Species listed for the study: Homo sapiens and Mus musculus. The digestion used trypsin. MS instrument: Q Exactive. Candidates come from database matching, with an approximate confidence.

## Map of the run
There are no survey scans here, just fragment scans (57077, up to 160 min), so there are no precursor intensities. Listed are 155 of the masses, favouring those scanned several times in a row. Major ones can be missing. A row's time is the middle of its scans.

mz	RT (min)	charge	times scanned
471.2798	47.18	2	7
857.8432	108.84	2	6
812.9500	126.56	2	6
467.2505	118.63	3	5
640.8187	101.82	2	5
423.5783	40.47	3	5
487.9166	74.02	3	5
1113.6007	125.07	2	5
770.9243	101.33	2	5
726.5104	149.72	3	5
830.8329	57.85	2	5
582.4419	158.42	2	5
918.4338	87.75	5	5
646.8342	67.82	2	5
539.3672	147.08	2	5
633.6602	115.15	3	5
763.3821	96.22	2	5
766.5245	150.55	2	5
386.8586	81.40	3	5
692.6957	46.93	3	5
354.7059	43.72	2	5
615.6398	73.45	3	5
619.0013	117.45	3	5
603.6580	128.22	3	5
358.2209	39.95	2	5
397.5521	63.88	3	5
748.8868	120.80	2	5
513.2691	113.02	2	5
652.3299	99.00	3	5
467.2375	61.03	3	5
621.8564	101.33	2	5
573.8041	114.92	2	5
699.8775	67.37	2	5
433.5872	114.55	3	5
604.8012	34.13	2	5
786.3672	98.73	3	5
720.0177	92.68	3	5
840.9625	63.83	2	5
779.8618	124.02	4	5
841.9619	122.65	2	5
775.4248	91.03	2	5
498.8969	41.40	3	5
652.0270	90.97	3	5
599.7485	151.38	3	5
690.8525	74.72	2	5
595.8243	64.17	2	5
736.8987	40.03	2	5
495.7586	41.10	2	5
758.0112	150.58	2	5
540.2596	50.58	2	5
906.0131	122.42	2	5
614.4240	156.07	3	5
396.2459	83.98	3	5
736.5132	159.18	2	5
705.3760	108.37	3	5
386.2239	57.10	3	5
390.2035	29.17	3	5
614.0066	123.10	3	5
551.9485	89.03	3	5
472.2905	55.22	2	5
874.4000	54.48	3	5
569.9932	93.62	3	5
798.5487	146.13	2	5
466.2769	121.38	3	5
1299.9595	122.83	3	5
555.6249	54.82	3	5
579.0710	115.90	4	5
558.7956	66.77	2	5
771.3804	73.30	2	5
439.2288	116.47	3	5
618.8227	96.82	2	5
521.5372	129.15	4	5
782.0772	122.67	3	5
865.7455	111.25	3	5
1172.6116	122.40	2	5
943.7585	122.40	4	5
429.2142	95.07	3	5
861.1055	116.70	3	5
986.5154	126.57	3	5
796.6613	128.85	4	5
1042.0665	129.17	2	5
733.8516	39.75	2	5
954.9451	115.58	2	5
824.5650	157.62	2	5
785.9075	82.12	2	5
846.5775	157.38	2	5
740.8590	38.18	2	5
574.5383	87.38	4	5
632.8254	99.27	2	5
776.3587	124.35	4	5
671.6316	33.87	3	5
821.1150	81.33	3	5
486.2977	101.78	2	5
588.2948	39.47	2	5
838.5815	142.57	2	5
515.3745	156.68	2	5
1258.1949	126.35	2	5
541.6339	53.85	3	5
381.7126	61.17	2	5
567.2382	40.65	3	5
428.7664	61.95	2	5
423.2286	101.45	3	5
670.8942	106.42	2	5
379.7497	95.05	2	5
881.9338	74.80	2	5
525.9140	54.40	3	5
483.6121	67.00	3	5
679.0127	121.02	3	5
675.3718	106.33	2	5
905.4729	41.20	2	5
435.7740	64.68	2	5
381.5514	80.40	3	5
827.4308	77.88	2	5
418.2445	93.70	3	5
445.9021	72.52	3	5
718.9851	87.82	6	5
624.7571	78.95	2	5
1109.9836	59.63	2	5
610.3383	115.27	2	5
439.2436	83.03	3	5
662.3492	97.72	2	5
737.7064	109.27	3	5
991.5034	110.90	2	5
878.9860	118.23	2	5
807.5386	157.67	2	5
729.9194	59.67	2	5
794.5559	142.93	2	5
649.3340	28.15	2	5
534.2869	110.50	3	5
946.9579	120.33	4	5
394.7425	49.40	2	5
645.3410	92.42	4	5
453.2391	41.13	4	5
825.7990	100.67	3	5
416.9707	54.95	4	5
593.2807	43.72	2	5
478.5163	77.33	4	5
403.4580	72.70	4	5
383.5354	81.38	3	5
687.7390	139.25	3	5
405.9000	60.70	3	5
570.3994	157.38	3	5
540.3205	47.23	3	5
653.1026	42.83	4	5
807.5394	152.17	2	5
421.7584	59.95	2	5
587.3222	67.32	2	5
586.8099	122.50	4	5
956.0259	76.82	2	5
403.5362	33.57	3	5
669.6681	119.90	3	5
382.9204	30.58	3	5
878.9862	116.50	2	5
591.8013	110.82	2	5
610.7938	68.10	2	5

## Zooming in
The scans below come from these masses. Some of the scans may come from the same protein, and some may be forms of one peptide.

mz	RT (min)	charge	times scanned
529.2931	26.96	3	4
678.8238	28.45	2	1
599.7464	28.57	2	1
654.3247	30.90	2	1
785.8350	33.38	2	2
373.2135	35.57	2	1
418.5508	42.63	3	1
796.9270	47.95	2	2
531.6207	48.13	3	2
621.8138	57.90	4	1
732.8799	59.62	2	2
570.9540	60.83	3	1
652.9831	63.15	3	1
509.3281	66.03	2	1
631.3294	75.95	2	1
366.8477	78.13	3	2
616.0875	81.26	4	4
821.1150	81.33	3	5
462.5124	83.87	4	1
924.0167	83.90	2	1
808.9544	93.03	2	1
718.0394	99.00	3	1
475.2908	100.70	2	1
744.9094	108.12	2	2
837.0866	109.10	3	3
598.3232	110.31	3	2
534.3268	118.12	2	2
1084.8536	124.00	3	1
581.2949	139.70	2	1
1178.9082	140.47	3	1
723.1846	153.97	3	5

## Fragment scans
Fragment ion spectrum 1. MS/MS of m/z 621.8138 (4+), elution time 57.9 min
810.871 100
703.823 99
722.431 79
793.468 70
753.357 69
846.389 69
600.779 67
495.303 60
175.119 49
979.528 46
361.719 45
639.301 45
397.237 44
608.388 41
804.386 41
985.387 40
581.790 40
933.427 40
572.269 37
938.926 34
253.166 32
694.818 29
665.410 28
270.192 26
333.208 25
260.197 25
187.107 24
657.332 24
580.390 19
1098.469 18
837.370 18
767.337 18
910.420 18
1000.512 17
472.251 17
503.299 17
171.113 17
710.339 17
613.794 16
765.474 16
Peak labels:
175.119 y1 +R
503.299 y4 +EAK
804.386 y7 +GED
933.427 y8 +E
581.790 y10 2+ +TK
639.301 y11 2+ +D
703.823 y12 2+ +E
753.357 y13 2+ +V
810.871 y14 2+ +D
846.389 y15 2+ +A
910.420 y17 2+ +GA
938.926 y18 2+ +G
270.192 b2 +LR
495.303 b5 +PGA
608.388 b6 +L
665.410 b7 +G
333.208 b7 2+
722.431 b8 +G
361.719 b8 2+
793.468 b9 +A
397.237 b9 2+
979.528 b11 +AD
694.818 y12-H2O 2+
253.166 b2-NH3
580.390 a6
765.474 a9
171.113 int LG
Peptide call: LRPGALGGAADVEDTKEGEDEAKR
Confidence: very high, 99%
Other possibilities: -
From: 1-phosphatidylinositol 4,5-bisphosphate phosphodiesterase beta-3 (PLCB3, Q01970)

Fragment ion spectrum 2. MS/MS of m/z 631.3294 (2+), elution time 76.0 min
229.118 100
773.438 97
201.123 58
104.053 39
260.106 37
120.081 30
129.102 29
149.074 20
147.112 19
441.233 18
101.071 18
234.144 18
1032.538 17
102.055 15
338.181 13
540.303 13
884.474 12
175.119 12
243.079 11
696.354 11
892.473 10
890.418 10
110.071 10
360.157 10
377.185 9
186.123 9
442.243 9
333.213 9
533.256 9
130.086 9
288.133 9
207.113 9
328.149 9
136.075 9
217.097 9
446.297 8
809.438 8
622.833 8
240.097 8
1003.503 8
Peak labels:
147.112 y1 +K
234.144 y2 +S
333.213 y3 +V
446.297 y4 +L
773.438 y7 +PTE
1032.538 y9 +MQ
229.118 b2 +VE
360.157 b3 +M
129.102 y1-H2O
130.086 y1-NH3
884.474 y8-NH3
442.243 y8-H2O 2+
201.123 a2
260.106 int MQ
328.149 int PTE
441.233 int PTEL
540.303 int PTELV
101.071 Imm-Q
102.055 Imm-E
104.053 Imm-M
Peptide call: VEMQPTELVSK with an M+1 precursor
Confidence: high, 90%
Other possibilities: -

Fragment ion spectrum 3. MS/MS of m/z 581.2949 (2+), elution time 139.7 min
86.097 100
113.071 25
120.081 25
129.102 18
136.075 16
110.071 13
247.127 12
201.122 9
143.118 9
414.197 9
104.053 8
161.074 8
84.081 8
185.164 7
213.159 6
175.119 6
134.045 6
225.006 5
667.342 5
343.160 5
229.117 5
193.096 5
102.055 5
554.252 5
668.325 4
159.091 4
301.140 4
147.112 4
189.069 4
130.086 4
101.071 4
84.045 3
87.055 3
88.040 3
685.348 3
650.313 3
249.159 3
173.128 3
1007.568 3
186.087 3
Peak labels:
134.045 y1 +D
247.127 y2 +L
229.117 b2 +DL
343.160 b3 +N
414.197 b4 +A
685.348 b7 +LSA
667.342 b7-H2O
668.325 b7-NH3
88.040 a1
201.122 a2
185.164 int VL-CO
186.087 int NA
213.159 int VL
86.097 Imm-L/I
87.055 Imm-N
104.053 Imm-M
Peptide call: DLNALSAMVLD
Confidence: very high, 99%
Other possibilities: -
From: NEDD4-binding protein 1 (N4BP1, O75113)

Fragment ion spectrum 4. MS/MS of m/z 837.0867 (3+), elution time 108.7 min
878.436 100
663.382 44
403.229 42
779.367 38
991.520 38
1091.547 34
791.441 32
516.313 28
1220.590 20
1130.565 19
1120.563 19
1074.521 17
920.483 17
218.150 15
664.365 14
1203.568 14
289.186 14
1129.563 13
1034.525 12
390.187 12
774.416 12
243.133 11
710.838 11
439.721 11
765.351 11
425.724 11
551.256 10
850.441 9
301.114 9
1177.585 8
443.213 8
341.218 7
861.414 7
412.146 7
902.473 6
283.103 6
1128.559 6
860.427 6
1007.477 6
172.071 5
Peak labels: -
Peptide call: not identified

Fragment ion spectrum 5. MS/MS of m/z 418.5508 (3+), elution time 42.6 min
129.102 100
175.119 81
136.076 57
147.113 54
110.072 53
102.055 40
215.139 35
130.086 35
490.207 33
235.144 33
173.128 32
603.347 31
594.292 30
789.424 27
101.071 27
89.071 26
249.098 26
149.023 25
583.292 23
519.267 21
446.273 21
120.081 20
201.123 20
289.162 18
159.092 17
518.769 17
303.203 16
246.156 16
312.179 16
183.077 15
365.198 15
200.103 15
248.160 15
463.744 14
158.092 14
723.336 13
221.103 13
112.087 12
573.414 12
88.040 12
Peak labels:
147.113 y1 +K
303.203 y3 +GV
603.347 y7
789.424 y8 +W
463.744 y9 2+ +H
200.103 b2 +AQ
129.102 y1-H2O
130.086 y1-NH3
518.769 y10-H2O 2+
519.267 y10-NH3 2+
583.292 y11-NH3 2+
183.077 b2-NH3
101.071 Imm-Q
110.072 Imm-H
159.092 Imm-W
Peptide call: AQQHWGSGVGVK
Confidence: very high, 99%
Other possibilities: -
From: DNA polymerase delta subunit 2 (POLD2, P49005)

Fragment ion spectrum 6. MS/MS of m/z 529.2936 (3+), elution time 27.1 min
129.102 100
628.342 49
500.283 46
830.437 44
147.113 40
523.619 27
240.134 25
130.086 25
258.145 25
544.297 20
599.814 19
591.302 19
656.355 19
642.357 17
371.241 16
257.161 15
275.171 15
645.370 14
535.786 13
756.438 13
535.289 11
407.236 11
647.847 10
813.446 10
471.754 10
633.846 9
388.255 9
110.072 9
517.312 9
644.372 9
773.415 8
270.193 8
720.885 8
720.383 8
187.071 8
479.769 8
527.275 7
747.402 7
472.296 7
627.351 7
Peak labels:
147.113 y1 +K
275.171 y2 +Q
388.255 y3 +I
644.372 y5 +QQ
773.415 y6 +E
830.437 y7 +G
479.769 y8 2+ +K
270.193 b2 +RL
371.241 b3 +T
500.283 b4 +E
628.342 b5 +Q
756.438 b6 +K
407.236 b7 2+ +G
471.754 b8 2+ +E
535.786 b9 2+ +Q
599.814 b10 2+ +Q
656.355 b11 2+ +I
720.383 b12 2+ +Q
129.102 y1-H2O
130.086 y1-NH3
257.161 y2-H2O
258.145 y2-NH3
627.351 y5-NH3
535.289 y9-NH3 2+
527.275 b9-NH3 2+
591.302 b10-NH3 2+
647.847 b11-NH3 2+
523.619 prec-NH3 3+
187.071 int GE
720.885 b12 2+ iso1
Peptide call: RLTEQKGEQQIQK
Confidence: very high, 99%
Other possibilities: -
From: FACT complex subunit SPT16 (SUPT16H, Q9Y5B9)

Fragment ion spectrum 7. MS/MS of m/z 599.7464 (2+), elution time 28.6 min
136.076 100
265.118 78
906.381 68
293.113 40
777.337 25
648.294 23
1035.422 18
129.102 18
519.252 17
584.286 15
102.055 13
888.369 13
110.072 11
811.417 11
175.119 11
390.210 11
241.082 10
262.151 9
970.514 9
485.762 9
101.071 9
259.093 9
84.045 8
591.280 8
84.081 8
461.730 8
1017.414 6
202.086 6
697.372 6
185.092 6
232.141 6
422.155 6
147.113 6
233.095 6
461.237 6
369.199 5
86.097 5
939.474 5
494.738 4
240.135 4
Peak labels:
175.119 y1 +R
262.151 y2 +S
390.210 y3 +Q
519.252 y4 +E
648.294 y5 +E
777.337 y6 +E
906.381 y7 +E
1035.422 y8 +E
293.113 b2 +YE
422.155 b3 +E
888.369 y7-H2O
1017.414 y8-H2O
265.118 a2
241.082 int EE-H2O
259.093 int EE
84.045 Imm-E-H2O
101.071 Imm-Q
102.055 Imm-E
136.076 Imm-Y
Peptide call: YEEEEEQSR
Confidence: very high, 99%
Other possibilities: -
From: FACT complex subunit SPT16 (SUPT16H, Q9Y5B9)

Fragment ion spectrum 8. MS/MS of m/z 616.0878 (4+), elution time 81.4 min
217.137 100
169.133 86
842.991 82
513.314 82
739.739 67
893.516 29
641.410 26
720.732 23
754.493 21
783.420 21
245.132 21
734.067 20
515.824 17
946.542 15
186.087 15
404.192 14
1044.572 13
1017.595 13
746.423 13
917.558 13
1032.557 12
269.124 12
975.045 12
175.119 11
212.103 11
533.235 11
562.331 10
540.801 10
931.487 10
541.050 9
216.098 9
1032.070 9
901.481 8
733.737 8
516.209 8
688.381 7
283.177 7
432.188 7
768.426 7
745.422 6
Peak labels:
175.119 y1 +R
513.314 y4 +PIQ
641.410 y5 +K
754.493 y6 +L
917.558 y7 +Y
515.824 y8 2+ +L
842.991 y14 2+
562.331 y14 3+
893.516 y15 2+ +T
975.045 y16 2+ +Y
1032.070 y17 2+ +N
688.381 y17 3+
720.732 y18 3+ +P
540.801 y18 4+
739.739 y19 3+ +G
783.420 y20 3+ +M
245.132 b2 +IM
217.137 a2
212.103 int PN
269.124 int GPN
283.177 int PGK
432.188 int GPNY
541.050 y18 4+ iso1
Peptide call: IMGPNYTPGKKEDLYLKPIQR
Confidence: very high, 99%
Other possibilities: -
From: Elongation factor 2 (EEF2, P13639)

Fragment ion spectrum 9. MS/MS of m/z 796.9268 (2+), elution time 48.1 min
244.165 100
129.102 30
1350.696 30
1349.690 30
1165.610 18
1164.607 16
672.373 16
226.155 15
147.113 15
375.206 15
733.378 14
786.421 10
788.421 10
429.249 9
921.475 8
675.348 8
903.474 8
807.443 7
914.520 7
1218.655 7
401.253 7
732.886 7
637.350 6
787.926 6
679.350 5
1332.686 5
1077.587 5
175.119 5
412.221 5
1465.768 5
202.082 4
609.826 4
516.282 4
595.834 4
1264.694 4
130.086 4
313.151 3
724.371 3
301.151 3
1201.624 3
Peak labels:
147.113 y1 +K
244.165 y2 +P
375.206 y3 +M
672.373 y6 +PSL
786.421 y7 +N
914.520 y8 +K
1077.587 y9 +Y
1164.607 y10 +S
732.886 y13 2+ +SNV
429.249 b4
516.282 b5 +S
679.350 b6 +Y
807.443 b7 +K
921.475 b8 +N
1218.655 b11 +PSL
609.826 b11 2+
1349.690 b12 +M
675.348 b12 2+
129.102 y1-H2O
130.086 y1-NH3
226.155 y2-H2O
724.371 y13-NH3 2+
313.151 b3-NH3
412.221 b4-NH3
903.474 b8-H2O
1201.624 b11-NH3
1332.686 b12-NH3
401.253 a4
787.926 prec-H2O 2+
788.421 prec-NH3 2+
202.082 int SN
301.151 int SNV
1165.610 y10 iso1
1350.696 b12 iso1
Peptide call: KSNVSYKNPSLMPK
Confidence: very high, 99%
Other possibilities: -
From: FACT complex subunit SPT16 (SUPT16H, Q9Y5B9)

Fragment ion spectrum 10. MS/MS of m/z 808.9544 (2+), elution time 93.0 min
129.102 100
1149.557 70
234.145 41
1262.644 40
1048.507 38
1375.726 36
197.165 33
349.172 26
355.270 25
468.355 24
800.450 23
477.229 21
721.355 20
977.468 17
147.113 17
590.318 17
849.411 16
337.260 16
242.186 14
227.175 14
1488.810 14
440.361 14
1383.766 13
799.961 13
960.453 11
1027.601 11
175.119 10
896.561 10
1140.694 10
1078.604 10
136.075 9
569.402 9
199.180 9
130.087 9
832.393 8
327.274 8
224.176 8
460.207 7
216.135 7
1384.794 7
Peak labels:
147.113 y1 +K
234.145 y2 +S
349.172 y3 +D
477.229 y4 +Q
590.318 y5 +L
721.355 y6 +M
849.411 y7 +Q
977.468 y8 +Q
1048.507 y9 +A
1149.557 y10 +T
1262.644 y11 +L
1375.726 y12 +L
1488.810 y13 +L
242.186 b2 +KL
355.270 b3 +L
468.355 b4 +L
569.402 b5 +T
896.561 b8 +AQQ
1027.601 b9 +M
1383.766 b12 +LQD
129.102 y1-H2O
130.087 y1-NH3
216.135 y2-H2O
460.207 y4-NH3
832.393 y7-NH3
960.453 y8-NH3
224.176 b2-H2O
337.260 b3-H2O
327.274 a3
440.361 a4
800.450 prec-NH3 2+
199.180 int LL-CO
227.175 int LL
Peptide call: KLLLTAQQMLQDSK
Confidence: very high, 99%
Other possibilities: -
From: Serine/threonine-protein kinase N1 (PKN1, Q16512)

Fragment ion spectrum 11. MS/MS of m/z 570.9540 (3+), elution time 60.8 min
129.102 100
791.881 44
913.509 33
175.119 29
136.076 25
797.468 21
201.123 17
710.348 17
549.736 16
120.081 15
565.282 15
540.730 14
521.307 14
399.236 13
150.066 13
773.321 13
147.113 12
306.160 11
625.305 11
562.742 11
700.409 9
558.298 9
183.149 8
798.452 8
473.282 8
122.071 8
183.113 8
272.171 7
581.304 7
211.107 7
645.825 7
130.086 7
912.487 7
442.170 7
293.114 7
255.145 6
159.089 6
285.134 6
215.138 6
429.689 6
Peak labels:
175.119 y1 +R
306.160 y2 +M
581.304 y9 2+
645.825 y10 2+ +E
710.348 y11 2+ +E
791.881 y12 2+ +Y
211.107 b3 2+ +KYE
565.282 prec-NH3 3+
136.076 Imm-Y
Peptide call: KYEETRQEVLEMR
Confidence: very high, 99%
Other possibilities: -
From: Transforming acidic coiled-coil-containing protein 1 (TACC1, O75410)

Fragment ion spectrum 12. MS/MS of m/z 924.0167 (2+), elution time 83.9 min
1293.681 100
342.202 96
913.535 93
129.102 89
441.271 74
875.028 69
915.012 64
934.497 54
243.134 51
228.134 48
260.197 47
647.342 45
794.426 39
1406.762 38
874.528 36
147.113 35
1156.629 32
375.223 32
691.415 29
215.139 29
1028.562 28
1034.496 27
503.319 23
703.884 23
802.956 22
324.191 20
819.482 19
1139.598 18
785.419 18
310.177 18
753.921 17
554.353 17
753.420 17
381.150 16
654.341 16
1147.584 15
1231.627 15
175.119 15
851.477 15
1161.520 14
Peak labels:
147.113 y1 +K
260.197 y2 +I
375.223 y3 +D
503.319 y4 +K
913.535 y8
1028.562 y9 +D
1156.629 y10 +Q
1293.681 y11 +H
647.342 y11 2+
1406.762 y12 +I
703.884 y12 2+
753.420 y13 2+ +V
802.956 y14 2+ +V
243.134 b2 +EI
342.202 b3 +V
441.271 b4 +V
554.353 b5 +I
691.415 b6 +H
934.497 b8 +QD
1231.627 b11 +PEA
794.426 b14 2+ +LKD
129.102 y1-H2O
1139.598 y10-NH3
324.191 b3-H2O
785.419 b14-H2O 2+
215.139 a2
915.012 prec-H2O 2+
381.150 int HQD
654.341 int PEALKD
753.921 y13 2+ iso1
Peptide call: EIVVIHQDPEALKDIK
Confidence: very high, 99%
Other possibilities: -
From: Isoleucine--tRNA ligase, cytoplasmic (IARS1, P41252)

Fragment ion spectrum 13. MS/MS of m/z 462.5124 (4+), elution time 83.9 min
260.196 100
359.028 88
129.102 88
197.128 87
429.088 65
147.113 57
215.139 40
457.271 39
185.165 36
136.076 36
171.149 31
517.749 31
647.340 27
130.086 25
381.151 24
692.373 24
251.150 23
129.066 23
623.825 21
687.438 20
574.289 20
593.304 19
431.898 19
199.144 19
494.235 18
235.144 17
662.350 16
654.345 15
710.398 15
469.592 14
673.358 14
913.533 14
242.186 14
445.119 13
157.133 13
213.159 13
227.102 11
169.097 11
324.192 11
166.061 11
The same neutral mass as scan 12, in a different charge state and at about the same time. Recurring here: that scan's y1, y2, y8 and y11 2+.
Peak labels:
147.113 y1 +K
260.196 y2 +I
687.438 y6
913.533 y8 +PE
457.271 y8 2+
647.340 y11 2+ +HQD
431.898 y11 3+
469.592 y12 3+ +I
129.102 y1-H2O
130.086 y1-NH3
242.186 y2-H2O
324.192 b3-H2O
215.139 a2
381.151 int HQD
494.235 int IHQD
654.345 int PEALKD
Peptide call: EIVVIHQDPEALKDIK
Confidence: high, 90%
Other possibilities: -
From: Isoleucine--tRNA ligase, cytoplasmic (IARS1, P41252)

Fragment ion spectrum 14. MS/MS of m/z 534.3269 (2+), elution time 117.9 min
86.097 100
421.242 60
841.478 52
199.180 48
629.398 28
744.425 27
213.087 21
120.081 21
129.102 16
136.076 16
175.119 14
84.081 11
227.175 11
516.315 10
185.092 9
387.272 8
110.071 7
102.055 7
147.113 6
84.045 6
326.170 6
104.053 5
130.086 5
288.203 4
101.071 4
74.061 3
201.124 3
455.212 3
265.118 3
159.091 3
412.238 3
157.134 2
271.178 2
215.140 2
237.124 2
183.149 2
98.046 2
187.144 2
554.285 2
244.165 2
Peak labels:
175.119 y1 +R
288.203 y2 +L
387.272 y3 +V
516.315 y4 +E
629.398 y5 +L
744.425 y6 +D
841.478 y7 +P
421.242 y7 2+
227.175 b2 +LL
271.178 y2-NH3
412.238 y7-H2O 2+
199.180 a2
185.092 int PD-CO
213.087 int PD
326.170 int LPD
455.212 int PDLE
554.285 int PDLEV
84.045 Imm-E-H2O
86.097 Imm-L/I
102.055 Imm-E
Peptide call: LLPDLEVLR
Confidence: very high, 99%
Other possibilities: -
From: Envoplakin (EVPL, Q92817)

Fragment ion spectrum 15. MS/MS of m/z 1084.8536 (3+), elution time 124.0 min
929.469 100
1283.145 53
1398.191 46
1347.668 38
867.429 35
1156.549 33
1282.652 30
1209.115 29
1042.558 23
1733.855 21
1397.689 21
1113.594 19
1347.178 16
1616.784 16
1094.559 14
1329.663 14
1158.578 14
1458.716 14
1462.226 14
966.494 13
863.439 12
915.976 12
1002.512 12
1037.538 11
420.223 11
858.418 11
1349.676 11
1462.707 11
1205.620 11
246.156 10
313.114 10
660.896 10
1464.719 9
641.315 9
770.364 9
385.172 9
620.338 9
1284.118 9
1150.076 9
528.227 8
Peak labels:
246.156 y2 +AR
915.976 y16 2+
966.494 y17 2+ +T
1037.538 y19 2+ +AA
1094.559 y20 2+ +N
1158.578 y21 2+ +Q
1209.115 y22 2+ +T
1282.652 y23 2+ +F
1347.178 y24 2+ +E
1397.689 y25 2+ +T
1150.076 y21-NH3 2+
313.114 b3-H2O
1283.145 y23 2+ iso1
1398.191 y25 2+ iso1
Peptide call: DSQQTEFTQNAATGLN[+0.9840]ISRDETVLQEEAR
Confidence: very low, 30%
Other possibilities: DSQQTEFTQNAATGLNISRDETVLQ[+0.9840]EEAR [very low, 10%]
From: NEDD4-binding protein 1 (N4BP1, O75113), if the peptide is right

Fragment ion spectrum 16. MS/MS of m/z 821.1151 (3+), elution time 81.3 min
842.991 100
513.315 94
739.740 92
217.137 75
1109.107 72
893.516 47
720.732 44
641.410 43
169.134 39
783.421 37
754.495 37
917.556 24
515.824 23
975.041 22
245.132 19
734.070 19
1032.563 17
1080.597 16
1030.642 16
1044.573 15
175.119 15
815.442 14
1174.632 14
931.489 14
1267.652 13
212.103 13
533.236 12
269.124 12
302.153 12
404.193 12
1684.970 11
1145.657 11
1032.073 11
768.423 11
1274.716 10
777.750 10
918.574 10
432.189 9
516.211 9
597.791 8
The same neutral mass as scan 8, in a different charge state and at about the same time. The peaks in common include scan 8's y8 2+, y14 2+, y15 2+, y16 2+, y17 2+, y18 3+, y19 3+ and y20 3+.
Peak labels:
175.119 y1 +R
513.315 y4 +PIQ
641.410 y5 +K
754.495 y6 +L
917.556 y7 +Y
1030.642 y8 +L
515.824 y8 2+
1274.716 y10 +ED
1684.970 y14
842.991 y14 2+
893.516 y15 2+ +T
975.041 y16 2+ +Y
1032.073 y17 2+ +N
1080.597 y18 2+ +P
720.732 y18 3+
1109.107 y19 2+ +G
739.740 y19 3+
1174.632 y20 2+ +M
783.421 y20 3+
245.132 b2 +IM
302.153 b3 +G
217.137 a2
815.442 prec-NH3 3+
212.103 int PN
269.124 int GPN
432.189 int GPNY
Peptide call: IMGPNYTPGKKEDLYLKPIQR
Confidence: very high, 99%
Other possibilities: -
From: Elongation factor 2 (EEF2, P13639)

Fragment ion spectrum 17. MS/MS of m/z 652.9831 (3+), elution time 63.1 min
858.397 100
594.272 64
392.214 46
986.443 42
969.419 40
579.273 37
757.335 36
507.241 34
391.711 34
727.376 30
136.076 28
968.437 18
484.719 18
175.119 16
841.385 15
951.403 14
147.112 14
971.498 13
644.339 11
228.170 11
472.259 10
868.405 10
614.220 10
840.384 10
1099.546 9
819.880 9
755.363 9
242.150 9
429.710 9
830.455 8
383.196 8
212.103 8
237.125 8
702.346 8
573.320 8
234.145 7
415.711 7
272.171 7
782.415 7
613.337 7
Peak labels:
147.112 y1 +K
392.214 y4 +GST
507.241 y5 +N[+0.9840]
594.272 y6 +S
757.335 y7 +Y
986.443 y9 +QT
228.170 b2 +VK
727.376 b7
429.710 b8 2+ +M
971.498 b9 +I
1099.546 b10 +Q
968.437 y9-H2O
969.419 y9-NH3
484.719 y9-H2O 2+
841.385 b8-NH3
242.150 int IQ
136.076 Imm-Y
Peptide call: VKQGAENMIQTYSN[+0.9840]GSTK
Confidence: very high, 98%
Other possibilities: -
From: Serine/threonine-protein kinase N1 (PKN1, Q16512)

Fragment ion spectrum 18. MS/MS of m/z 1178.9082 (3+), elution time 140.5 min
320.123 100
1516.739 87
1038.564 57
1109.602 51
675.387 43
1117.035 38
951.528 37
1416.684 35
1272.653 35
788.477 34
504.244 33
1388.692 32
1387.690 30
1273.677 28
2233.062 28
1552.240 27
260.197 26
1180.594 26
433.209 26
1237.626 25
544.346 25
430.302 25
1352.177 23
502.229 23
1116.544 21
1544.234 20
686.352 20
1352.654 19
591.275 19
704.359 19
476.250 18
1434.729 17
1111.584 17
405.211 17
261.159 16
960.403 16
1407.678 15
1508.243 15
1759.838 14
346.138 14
Peak labels:
260.197 y2 +IK
430.302 y4 +GI
544.346 y5 +N
675.387 y6 +M
788.477 y7 +I
951.528 y8 +Y
1038.564 y9 +S
1109.602 y10 +A
1272.653 y11 +Y
1387.690 y12 +D
1516.739 y13 +E
1116.544 y20 2+
1180.594 y21 2+ +K
320.123 b3 +GDF
433.209 b4 +L
504.244 b5 +A
591.275 b6 +S
704.359 b7 +L
1407.678 y25-NH3 2+
686.352 b7-H2O
1759.838 b17-NH3
405.211 a4
476.250 a5
261.159 int FL
1388.692 y12 iso1
Peptide call: GDFLASLENDIKPAFGTNQEDYASYIMNGIIK
Confidence: very high, 99%
Other possibilities: -
From: Vesicle-fusing ATPase (NSF, P46459)

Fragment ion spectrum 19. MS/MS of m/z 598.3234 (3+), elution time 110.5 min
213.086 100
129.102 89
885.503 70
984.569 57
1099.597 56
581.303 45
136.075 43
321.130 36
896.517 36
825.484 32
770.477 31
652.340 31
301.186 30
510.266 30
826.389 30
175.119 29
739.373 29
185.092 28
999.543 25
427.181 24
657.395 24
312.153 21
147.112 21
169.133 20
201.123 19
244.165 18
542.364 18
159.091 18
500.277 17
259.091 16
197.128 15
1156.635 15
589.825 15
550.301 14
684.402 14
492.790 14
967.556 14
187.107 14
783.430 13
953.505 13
Peak labels:
175.119 y1 +R
510.266 y4 +FST
581.303 y5 +A
652.340 y6 +A
739.373 y7 +S
825.484 b7
896.517 b8 +A
967.556 b9 +A
Peptide call: LLREELAAASSAAFSTR
Confidence: very high, 99%
Other possibilities: -
From: Serine/threonine-protein kinase N1 (PKN1, Q16512)

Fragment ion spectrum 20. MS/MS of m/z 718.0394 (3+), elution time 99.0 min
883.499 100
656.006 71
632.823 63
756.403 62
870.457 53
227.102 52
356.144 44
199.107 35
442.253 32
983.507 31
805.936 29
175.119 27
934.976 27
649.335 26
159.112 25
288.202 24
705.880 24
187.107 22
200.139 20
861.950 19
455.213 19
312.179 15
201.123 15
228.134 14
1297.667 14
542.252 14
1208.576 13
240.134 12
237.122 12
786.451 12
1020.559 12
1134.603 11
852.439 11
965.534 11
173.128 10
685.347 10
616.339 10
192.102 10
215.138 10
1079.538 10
Peak labels:
175.119 y1 +R
288.202 y2 +L
616.339 y5 +QAE
786.451 y7 +GI
883.499 y8 +P
442.253 y8 2+
1020.559 y9 +H
1134.603 y10 +N
1297.667 y11 +Y
649.335 y11 2+
705.880 y12 2+ +I
756.403 y13 2+ +T
805.936 y14 2+ +V
870.457 y15 2+ +E
934.976 y16 2+ +E
983.507 y17 2+ +P
656.006 y17 3+
187.107 b2 +VS
542.252 b5 +PEE
861.950 y15-NH3 2+
159.112 a2
173.128 int VT-CO
199.107 int PE-CO
201.123 int VT
215.138 int TI
227.102 int PE
356.144 int PEE
455.213 int PEEV
Peptide call: VSPEEVTIYNHPGIQAELR
Confidence: very high, 99%
Other possibilities: -
From: Nuclear pore membrane glycoprotein 210 (NUP210, Q8TEM1)

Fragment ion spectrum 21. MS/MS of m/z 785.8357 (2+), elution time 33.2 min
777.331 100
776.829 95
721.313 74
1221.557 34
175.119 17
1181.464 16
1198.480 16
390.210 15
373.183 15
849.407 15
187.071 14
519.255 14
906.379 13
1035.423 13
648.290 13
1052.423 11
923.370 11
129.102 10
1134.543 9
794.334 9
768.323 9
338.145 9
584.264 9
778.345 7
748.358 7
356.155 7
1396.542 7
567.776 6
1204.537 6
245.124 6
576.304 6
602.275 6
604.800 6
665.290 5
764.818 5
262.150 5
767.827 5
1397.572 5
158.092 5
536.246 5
Compared with scan 7, the neutral mass is about 372.18 Da heavier. Recurring here: scan 7's y1, y2, y3, y4, y5, y6, y7 and y8. Moved by the same mass: scan 7's b2 to 665.290 (b5 here), b3 to 794.334 (b6 here).
Peak labels:
175.119 y1 +R
262.150 y2 +S
390.210 y3 +Q
519.255 y4 +E
648.290 y5 +E
777.331 y6 +E
906.379 y7 +E
1035.423 y8 +E
1198.480 y9 +Y
721.313 y11 2+ +SR
373.183 b3 +ESR
536.246 b4 +Y
665.290 b5 +E
794.334 b6 +E
923.370 b7 +E
1052.423 b8 +E
1181.464 b9 +E
1396.542 b11 +QS
158.092 y1-NH3
245.124 y2-NH3
356.155 b3-NH3
776.829 prec-H2O 2+
Peptide call: ESRYEEEEEQSR
Confidence: very high, 99%
Other possibilities: -
From: FACT complex subunit SPT16 (SUPT16H, Q9Y5B9)

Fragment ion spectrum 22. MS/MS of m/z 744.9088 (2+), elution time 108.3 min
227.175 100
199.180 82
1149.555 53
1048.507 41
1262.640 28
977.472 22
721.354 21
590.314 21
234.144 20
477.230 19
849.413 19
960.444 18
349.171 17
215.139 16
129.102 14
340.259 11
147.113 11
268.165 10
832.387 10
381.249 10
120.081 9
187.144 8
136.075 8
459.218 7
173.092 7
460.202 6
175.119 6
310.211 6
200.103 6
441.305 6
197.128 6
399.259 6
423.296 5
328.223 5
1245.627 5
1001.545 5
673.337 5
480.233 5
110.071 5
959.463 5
Relative to scan 10, the neutral mass is about 128.09 Da lighter. Shared peaks include that scan's y4, y5, y6, y7, y8, y9, y10 and y11. Moved by the same mass: that scan's b3 to 227.175 (b2 here), b4 to 340.259 (b3 here), b5 to 441.305 (b4 here).
Peak labels:
147.113 y1 +K
234.144 y2 +S
349.171 y3 +D
477.230 y4 +Q
590.314 y5 +L
721.354 y6 +M
849.413 y7 +Q
977.472 y8 +Q
1048.507 y9 +A
1149.555 y10 +T
1262.640 y11 +L
227.175 b2 +LL
340.259 b3 +L
441.305 b4 +T
129.102 y1-H2O
459.218 y4-H2O
460.202 y4-NH3
832.387 y7-NH3
959.463 y8-H2O
960.444 y8-NH3
480.233 y8-H2O 2+
423.296 b4-H2O
199.180 a2
173.092 int TA
187.144 int LT-CO
197.128 int LT-H2O
200.103 int AQ
215.139 int LT
310.211 int LLT-H2O
328.223 int LLT
399.259 int LLTA
Peptide call: LLLTAQQMLQDSK
Confidence: very high, 99%
Other possibilities: -
From: Serine/threonine-protein kinase N1 (PKN1, Q16512)

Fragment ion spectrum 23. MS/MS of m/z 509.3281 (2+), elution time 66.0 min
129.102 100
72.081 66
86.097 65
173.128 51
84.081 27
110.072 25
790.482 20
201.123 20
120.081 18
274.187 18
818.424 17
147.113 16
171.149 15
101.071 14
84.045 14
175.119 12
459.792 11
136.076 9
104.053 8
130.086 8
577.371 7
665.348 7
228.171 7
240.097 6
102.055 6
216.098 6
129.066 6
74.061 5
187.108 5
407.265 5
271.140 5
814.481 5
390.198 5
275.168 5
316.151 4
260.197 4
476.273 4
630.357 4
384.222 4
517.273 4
Peak labels:
147.113 y1 +K
260.197 y2 +L
407.265 y3 +F
577.371 y5 +GI
790.482 y7 +NV
459.792 y8 2+ +K
228.171 b2 +VK
129.102 y1-H2O
130.086 y1-NH3
271.140 int NVG
384.222 int NVGI
72.081 Imm-V
84.081 Imm-K-NH3
86.097 Imm-L/I
120.081 Imm-F
Peptide call: VKNVGIFLK
Confidence: very high, 99%
Other possibilities: -
From: FACT complex subunit SPT16 (SUPT16H, Q9Y5B9)

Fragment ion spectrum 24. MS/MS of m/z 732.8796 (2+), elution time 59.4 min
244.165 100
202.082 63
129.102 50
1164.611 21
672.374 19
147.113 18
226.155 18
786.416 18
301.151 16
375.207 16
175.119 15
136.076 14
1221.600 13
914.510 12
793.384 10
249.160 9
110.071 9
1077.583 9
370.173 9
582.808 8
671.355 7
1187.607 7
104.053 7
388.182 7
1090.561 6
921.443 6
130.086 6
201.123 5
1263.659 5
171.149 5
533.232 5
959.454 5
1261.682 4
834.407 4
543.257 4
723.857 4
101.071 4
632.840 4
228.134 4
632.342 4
Relative to scan 9, this peptide measures about 128.09 Da lighter. Recurring here: scan 9's y1, y2, y3, y6, y7, y8, y9 and y10. Shifted by that mass: scan 9's b4 to 301.151 (b3 here), b5 to 388.182 (b4 here), b8 to 793.384 (b7 here), b11 to 1090.561 (b10 here), b12 to 1221.600 (b11 here).
Peak labels:
147.113 y1 +K
244.165 y2 +P
375.207 y3 +M
672.374 y6 +PSL
786.416 y7 +N
914.510 y8 +K
1077.583 y9 +Y
1164.611 y10 +S
582.808 y10 2+
632.342 y11 2+ +V
202.082 b2 +SN
301.151 b3 +V
388.182 b4 +S
793.384 b7 +YKN
1090.561 b10 +PSL
1221.600 b11 +M
129.102 y1-H2O
130.086 y1-NH3
226.155 y2-H2O
370.173 b4-H2O
533.232 b5-H2O
959.454 b9-H2O
201.123 int SL
104.053 Imm-M
136.076 Imm-Y
632.840 y11 2+ iso1
Peptide call: SNVSYKNPSLMPK
Confidence: very high, 99%
Other possibilities: -
From: FACT complex subunit SPT16 (SUPT16H, Q9Y5B9)

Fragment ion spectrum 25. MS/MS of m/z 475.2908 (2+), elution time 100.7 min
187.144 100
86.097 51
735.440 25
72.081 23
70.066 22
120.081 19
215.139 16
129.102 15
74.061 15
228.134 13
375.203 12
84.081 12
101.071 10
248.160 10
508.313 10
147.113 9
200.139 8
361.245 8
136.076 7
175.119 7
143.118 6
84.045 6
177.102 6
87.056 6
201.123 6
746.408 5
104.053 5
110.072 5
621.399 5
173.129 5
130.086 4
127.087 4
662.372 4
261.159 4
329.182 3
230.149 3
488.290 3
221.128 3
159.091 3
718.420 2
Peak labels:
147.113 y1 +K
248.160 y2 +T
361.245 y3 +L
508.313 y4 +F
621.399 y5 +I
735.440 y6 +N
215.139 b2 +TL
329.182 b3 +N
129.102 y1-H2O
130.086 y1-NH3
230.149 y2-H2O
718.420 y6-NH3
74.061 a1
187.144 a2
200.139 int LN-CO
228.134 int LN
261.159 int IF
375.203 int NIF
488.290 int LNIF
84.081 Imm-K-NH3
86.097 Imm-L/I
87.056 Imm-N
120.081 Imm-F
Peptide call: TLNIFLTK
Confidence: very high, 99%
Other possibilities: -
From: Serine/threonine-protein kinase Nek9 (NEK9, Q8TD19)

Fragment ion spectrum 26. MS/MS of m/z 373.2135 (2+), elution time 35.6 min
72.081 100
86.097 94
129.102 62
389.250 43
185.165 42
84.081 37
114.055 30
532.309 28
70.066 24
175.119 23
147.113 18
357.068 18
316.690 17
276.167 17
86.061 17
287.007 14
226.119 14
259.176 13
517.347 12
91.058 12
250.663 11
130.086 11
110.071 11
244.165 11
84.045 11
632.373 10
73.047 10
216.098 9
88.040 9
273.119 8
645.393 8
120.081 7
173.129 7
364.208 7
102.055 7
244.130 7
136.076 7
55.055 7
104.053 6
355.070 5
Peak labels:
175.119 y1 +R
173.129 a2
244.165 a3
364.208 prec-H2O 2+
72.081 Imm-V
84.045 Imm-E-H2O
102.055 Imm-E
Peptide call: TVAAEVR
Confidence: low, 40%
Other possibilities: TVPATTR [very low, 10%]

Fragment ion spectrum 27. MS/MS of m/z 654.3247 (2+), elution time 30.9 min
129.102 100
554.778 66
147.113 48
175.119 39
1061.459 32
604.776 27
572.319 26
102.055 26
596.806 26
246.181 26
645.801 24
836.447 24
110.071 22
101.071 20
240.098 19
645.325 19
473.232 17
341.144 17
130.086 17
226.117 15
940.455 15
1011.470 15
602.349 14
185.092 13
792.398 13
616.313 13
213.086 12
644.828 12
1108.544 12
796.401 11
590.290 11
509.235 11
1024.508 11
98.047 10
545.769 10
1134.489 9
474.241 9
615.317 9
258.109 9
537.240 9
Peak labels:
147.113 y1 +K
602.349 y5
836.447 y7 +PH
1024.508 y9 +GM
596.806 y11 2+ +PA
213.086 b2 +DP
341.144 b4 +AG
129.102 y1-H2O
130.086 y1-NH3
185.092 a2
645.325 prec-H2O 2+
645.801 prec-NH3 2+
226.117 int PAG
102.055 Imm-E
110.071 Imm-H
Peptide call: DPAGMPHPETKK
Confidence: very high, 99%
Other possibilities: -
From: Bifunctional 3'-phosphoadenosine 5'-phosphosulfate synthase 2 (PAPSS2, O95340)

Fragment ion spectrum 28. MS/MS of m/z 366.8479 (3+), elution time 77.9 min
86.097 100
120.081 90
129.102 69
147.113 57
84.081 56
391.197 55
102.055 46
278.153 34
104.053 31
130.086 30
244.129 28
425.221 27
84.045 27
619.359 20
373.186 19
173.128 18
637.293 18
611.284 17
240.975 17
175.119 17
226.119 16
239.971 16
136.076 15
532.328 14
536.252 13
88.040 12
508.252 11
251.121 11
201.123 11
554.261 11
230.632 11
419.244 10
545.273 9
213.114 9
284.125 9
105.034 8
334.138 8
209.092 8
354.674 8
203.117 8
Peak labels:
147.113 y1 +K
278.153 y2 +M
425.221 y3 +F
213.114 y3 2+
554.261 y4 +E
611.284 y5 +G
354.674 y6 2+ +P
244.129 b2 +DK
391.197 b3 +F
545.273 b5 +PG
129.102 y1-H2O
130.086 y1-NH3
536.252 y4-H2O
226.119 b2-H2O
373.186 b3-H2O
88.040 a1
284.125 int PGE
334.138 int GEF
84.045 Imm-E-H2O
84.081 Imm-K-NH3
102.055 Imm-E
104.053 Imm-M
120.081 Imm-F
Peptide call: DKFPGEFMK
Confidence: very high, 99%
Other possibilities: -
From: FACT complex subunit SPT16 (SUPT16H, Q9Y5B9)

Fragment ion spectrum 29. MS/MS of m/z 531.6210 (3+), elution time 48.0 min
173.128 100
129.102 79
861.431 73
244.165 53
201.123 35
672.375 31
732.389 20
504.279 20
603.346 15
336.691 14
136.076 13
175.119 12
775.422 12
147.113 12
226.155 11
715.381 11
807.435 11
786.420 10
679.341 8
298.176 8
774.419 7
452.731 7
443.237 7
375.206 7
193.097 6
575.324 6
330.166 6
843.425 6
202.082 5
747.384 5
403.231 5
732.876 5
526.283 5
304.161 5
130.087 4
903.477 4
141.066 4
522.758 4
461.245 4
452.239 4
Same neutral mass as scan 9, in a different charge state and at about the same time. Recurring here: that scan's b6, b7, y1, y2, y3, y6, y7 and y13 2+.
Peak labels:
147.113 y1 +K
244.165 y2 +P
375.206 y3 +M
575.324 y5 +SL
672.375 y6 +P
336.691 y6 2+
786.420 y7 +N
732.876 y13 2+
679.341 b6
807.435 b7 +K
461.245 b8 2+ +N
129.102 y1-H2O
130.087 y1-NH3
226.155 y2-H2O
452.239 b8-H2O 2+
452.731 b8-NH3 2+
298.176 int PSL
136.076 Imm-Y
Peptide call: KSNVSYKNPSLMPK
Confidence: very high, 99%
Other possibilities: -
From: FACT complex subunit SPT16 (SUPT16H, Q9Y5B9)

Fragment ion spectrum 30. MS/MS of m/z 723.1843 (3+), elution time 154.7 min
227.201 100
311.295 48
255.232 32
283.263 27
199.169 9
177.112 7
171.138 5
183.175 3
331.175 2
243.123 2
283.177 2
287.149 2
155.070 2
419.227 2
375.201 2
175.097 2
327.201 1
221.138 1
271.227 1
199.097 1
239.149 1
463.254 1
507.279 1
Peak labels: -
Peptide call: no reliable match

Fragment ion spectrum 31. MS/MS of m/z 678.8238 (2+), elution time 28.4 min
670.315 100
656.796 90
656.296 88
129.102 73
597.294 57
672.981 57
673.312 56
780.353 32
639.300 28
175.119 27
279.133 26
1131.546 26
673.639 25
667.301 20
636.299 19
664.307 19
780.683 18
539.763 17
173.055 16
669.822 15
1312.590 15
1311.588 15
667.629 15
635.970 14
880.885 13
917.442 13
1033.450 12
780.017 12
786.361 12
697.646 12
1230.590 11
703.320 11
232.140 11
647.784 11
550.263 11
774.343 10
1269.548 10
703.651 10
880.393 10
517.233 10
Peak labels: -
Peptide call: no confident match

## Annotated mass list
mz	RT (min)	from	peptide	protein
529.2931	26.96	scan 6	RLTEQKGEQQIQK	SUPT16H
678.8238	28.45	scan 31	not assigned	-
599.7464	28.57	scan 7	YEEEEEQSR	SUPT16H
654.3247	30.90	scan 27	DPAGMPHPETKK	PAPSS2
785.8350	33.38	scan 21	ESRYEEEEEQSR	SUPT16H
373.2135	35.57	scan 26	TVAAEVR (only a guess)	-
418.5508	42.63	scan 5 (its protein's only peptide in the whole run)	AQQHWGSGVGVK	POLD2 (rests on one peptide)
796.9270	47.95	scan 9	KSNVSYKNPSLMPK	SUPT16H
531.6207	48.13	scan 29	KSNVSYKNPSLMPK	SUPT16H
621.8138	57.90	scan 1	LRPGALGGAADVEDTKEGEDEAKR	PLCB3
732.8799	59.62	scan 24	SNVSYKNPSLMPK	SUPT16H
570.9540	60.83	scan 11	KYEETRQEVLEMR	TACC1
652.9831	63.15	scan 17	VKQGAENMIQTYSN[+0.9840]GSTK	PKN1
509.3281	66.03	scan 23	VKNVGIFLK	SUPT16H
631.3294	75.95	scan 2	VEMQPTELVSK with an M+1 precursor	-
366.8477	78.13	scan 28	DKFPGEFMK	SUPT16H
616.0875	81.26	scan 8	IMGPNYTPGKKEDLYLKPIQR	EEF2
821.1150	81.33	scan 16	IMGPNYTPGKKEDLYLKPIQR	EEF2
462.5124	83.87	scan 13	EIVVIHQDPEALKDIK	IARS1
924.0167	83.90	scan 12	EIVVIHQDPEALKDIK	IARS1
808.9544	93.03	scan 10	KLLLTAQQMLQDSK	PKN1
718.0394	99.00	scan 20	VSPEEVTIYNHPGIQAELR	NUP210
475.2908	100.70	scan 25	TLNIFLTK	NEK9
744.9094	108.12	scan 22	LLLTAQQMLQDSK	PKN1
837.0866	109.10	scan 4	not assigned	-
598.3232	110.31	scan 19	LLREELAAASSAAFSTR	PKN1
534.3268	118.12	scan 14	LLPDLEVLR	EVPL
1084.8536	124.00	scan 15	DSQQTEFTQNAATGLN[+0.9840]ISRDETVLQEEAR (only a guess)	N4BP1, if the peptide is right
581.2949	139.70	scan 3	DLNALSAMVLD	N4BP1
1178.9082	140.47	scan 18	GDFLASLENDIKPAFGTNQEDYASYIMNGIIK	NSF
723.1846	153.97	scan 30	not assigned	-

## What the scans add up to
- Scans 6, 7, 9, 21, 23, 24, 28 and 29: 7 peptides of FACT complex subunit SPT16 (SUPT16H, Q9Y5B9). These scans cover residues 140-148, 425-433, 492-504, 507-520 and 1003-1014 of its 1047 residues.
- Scans 10, 17, 19 and 22: 4 peptides of Serine/threonine-protein kinase N1 (PKN1, Q16512). These scans cover residues 141-158, 161-174 and 287-303 of its 942 residues.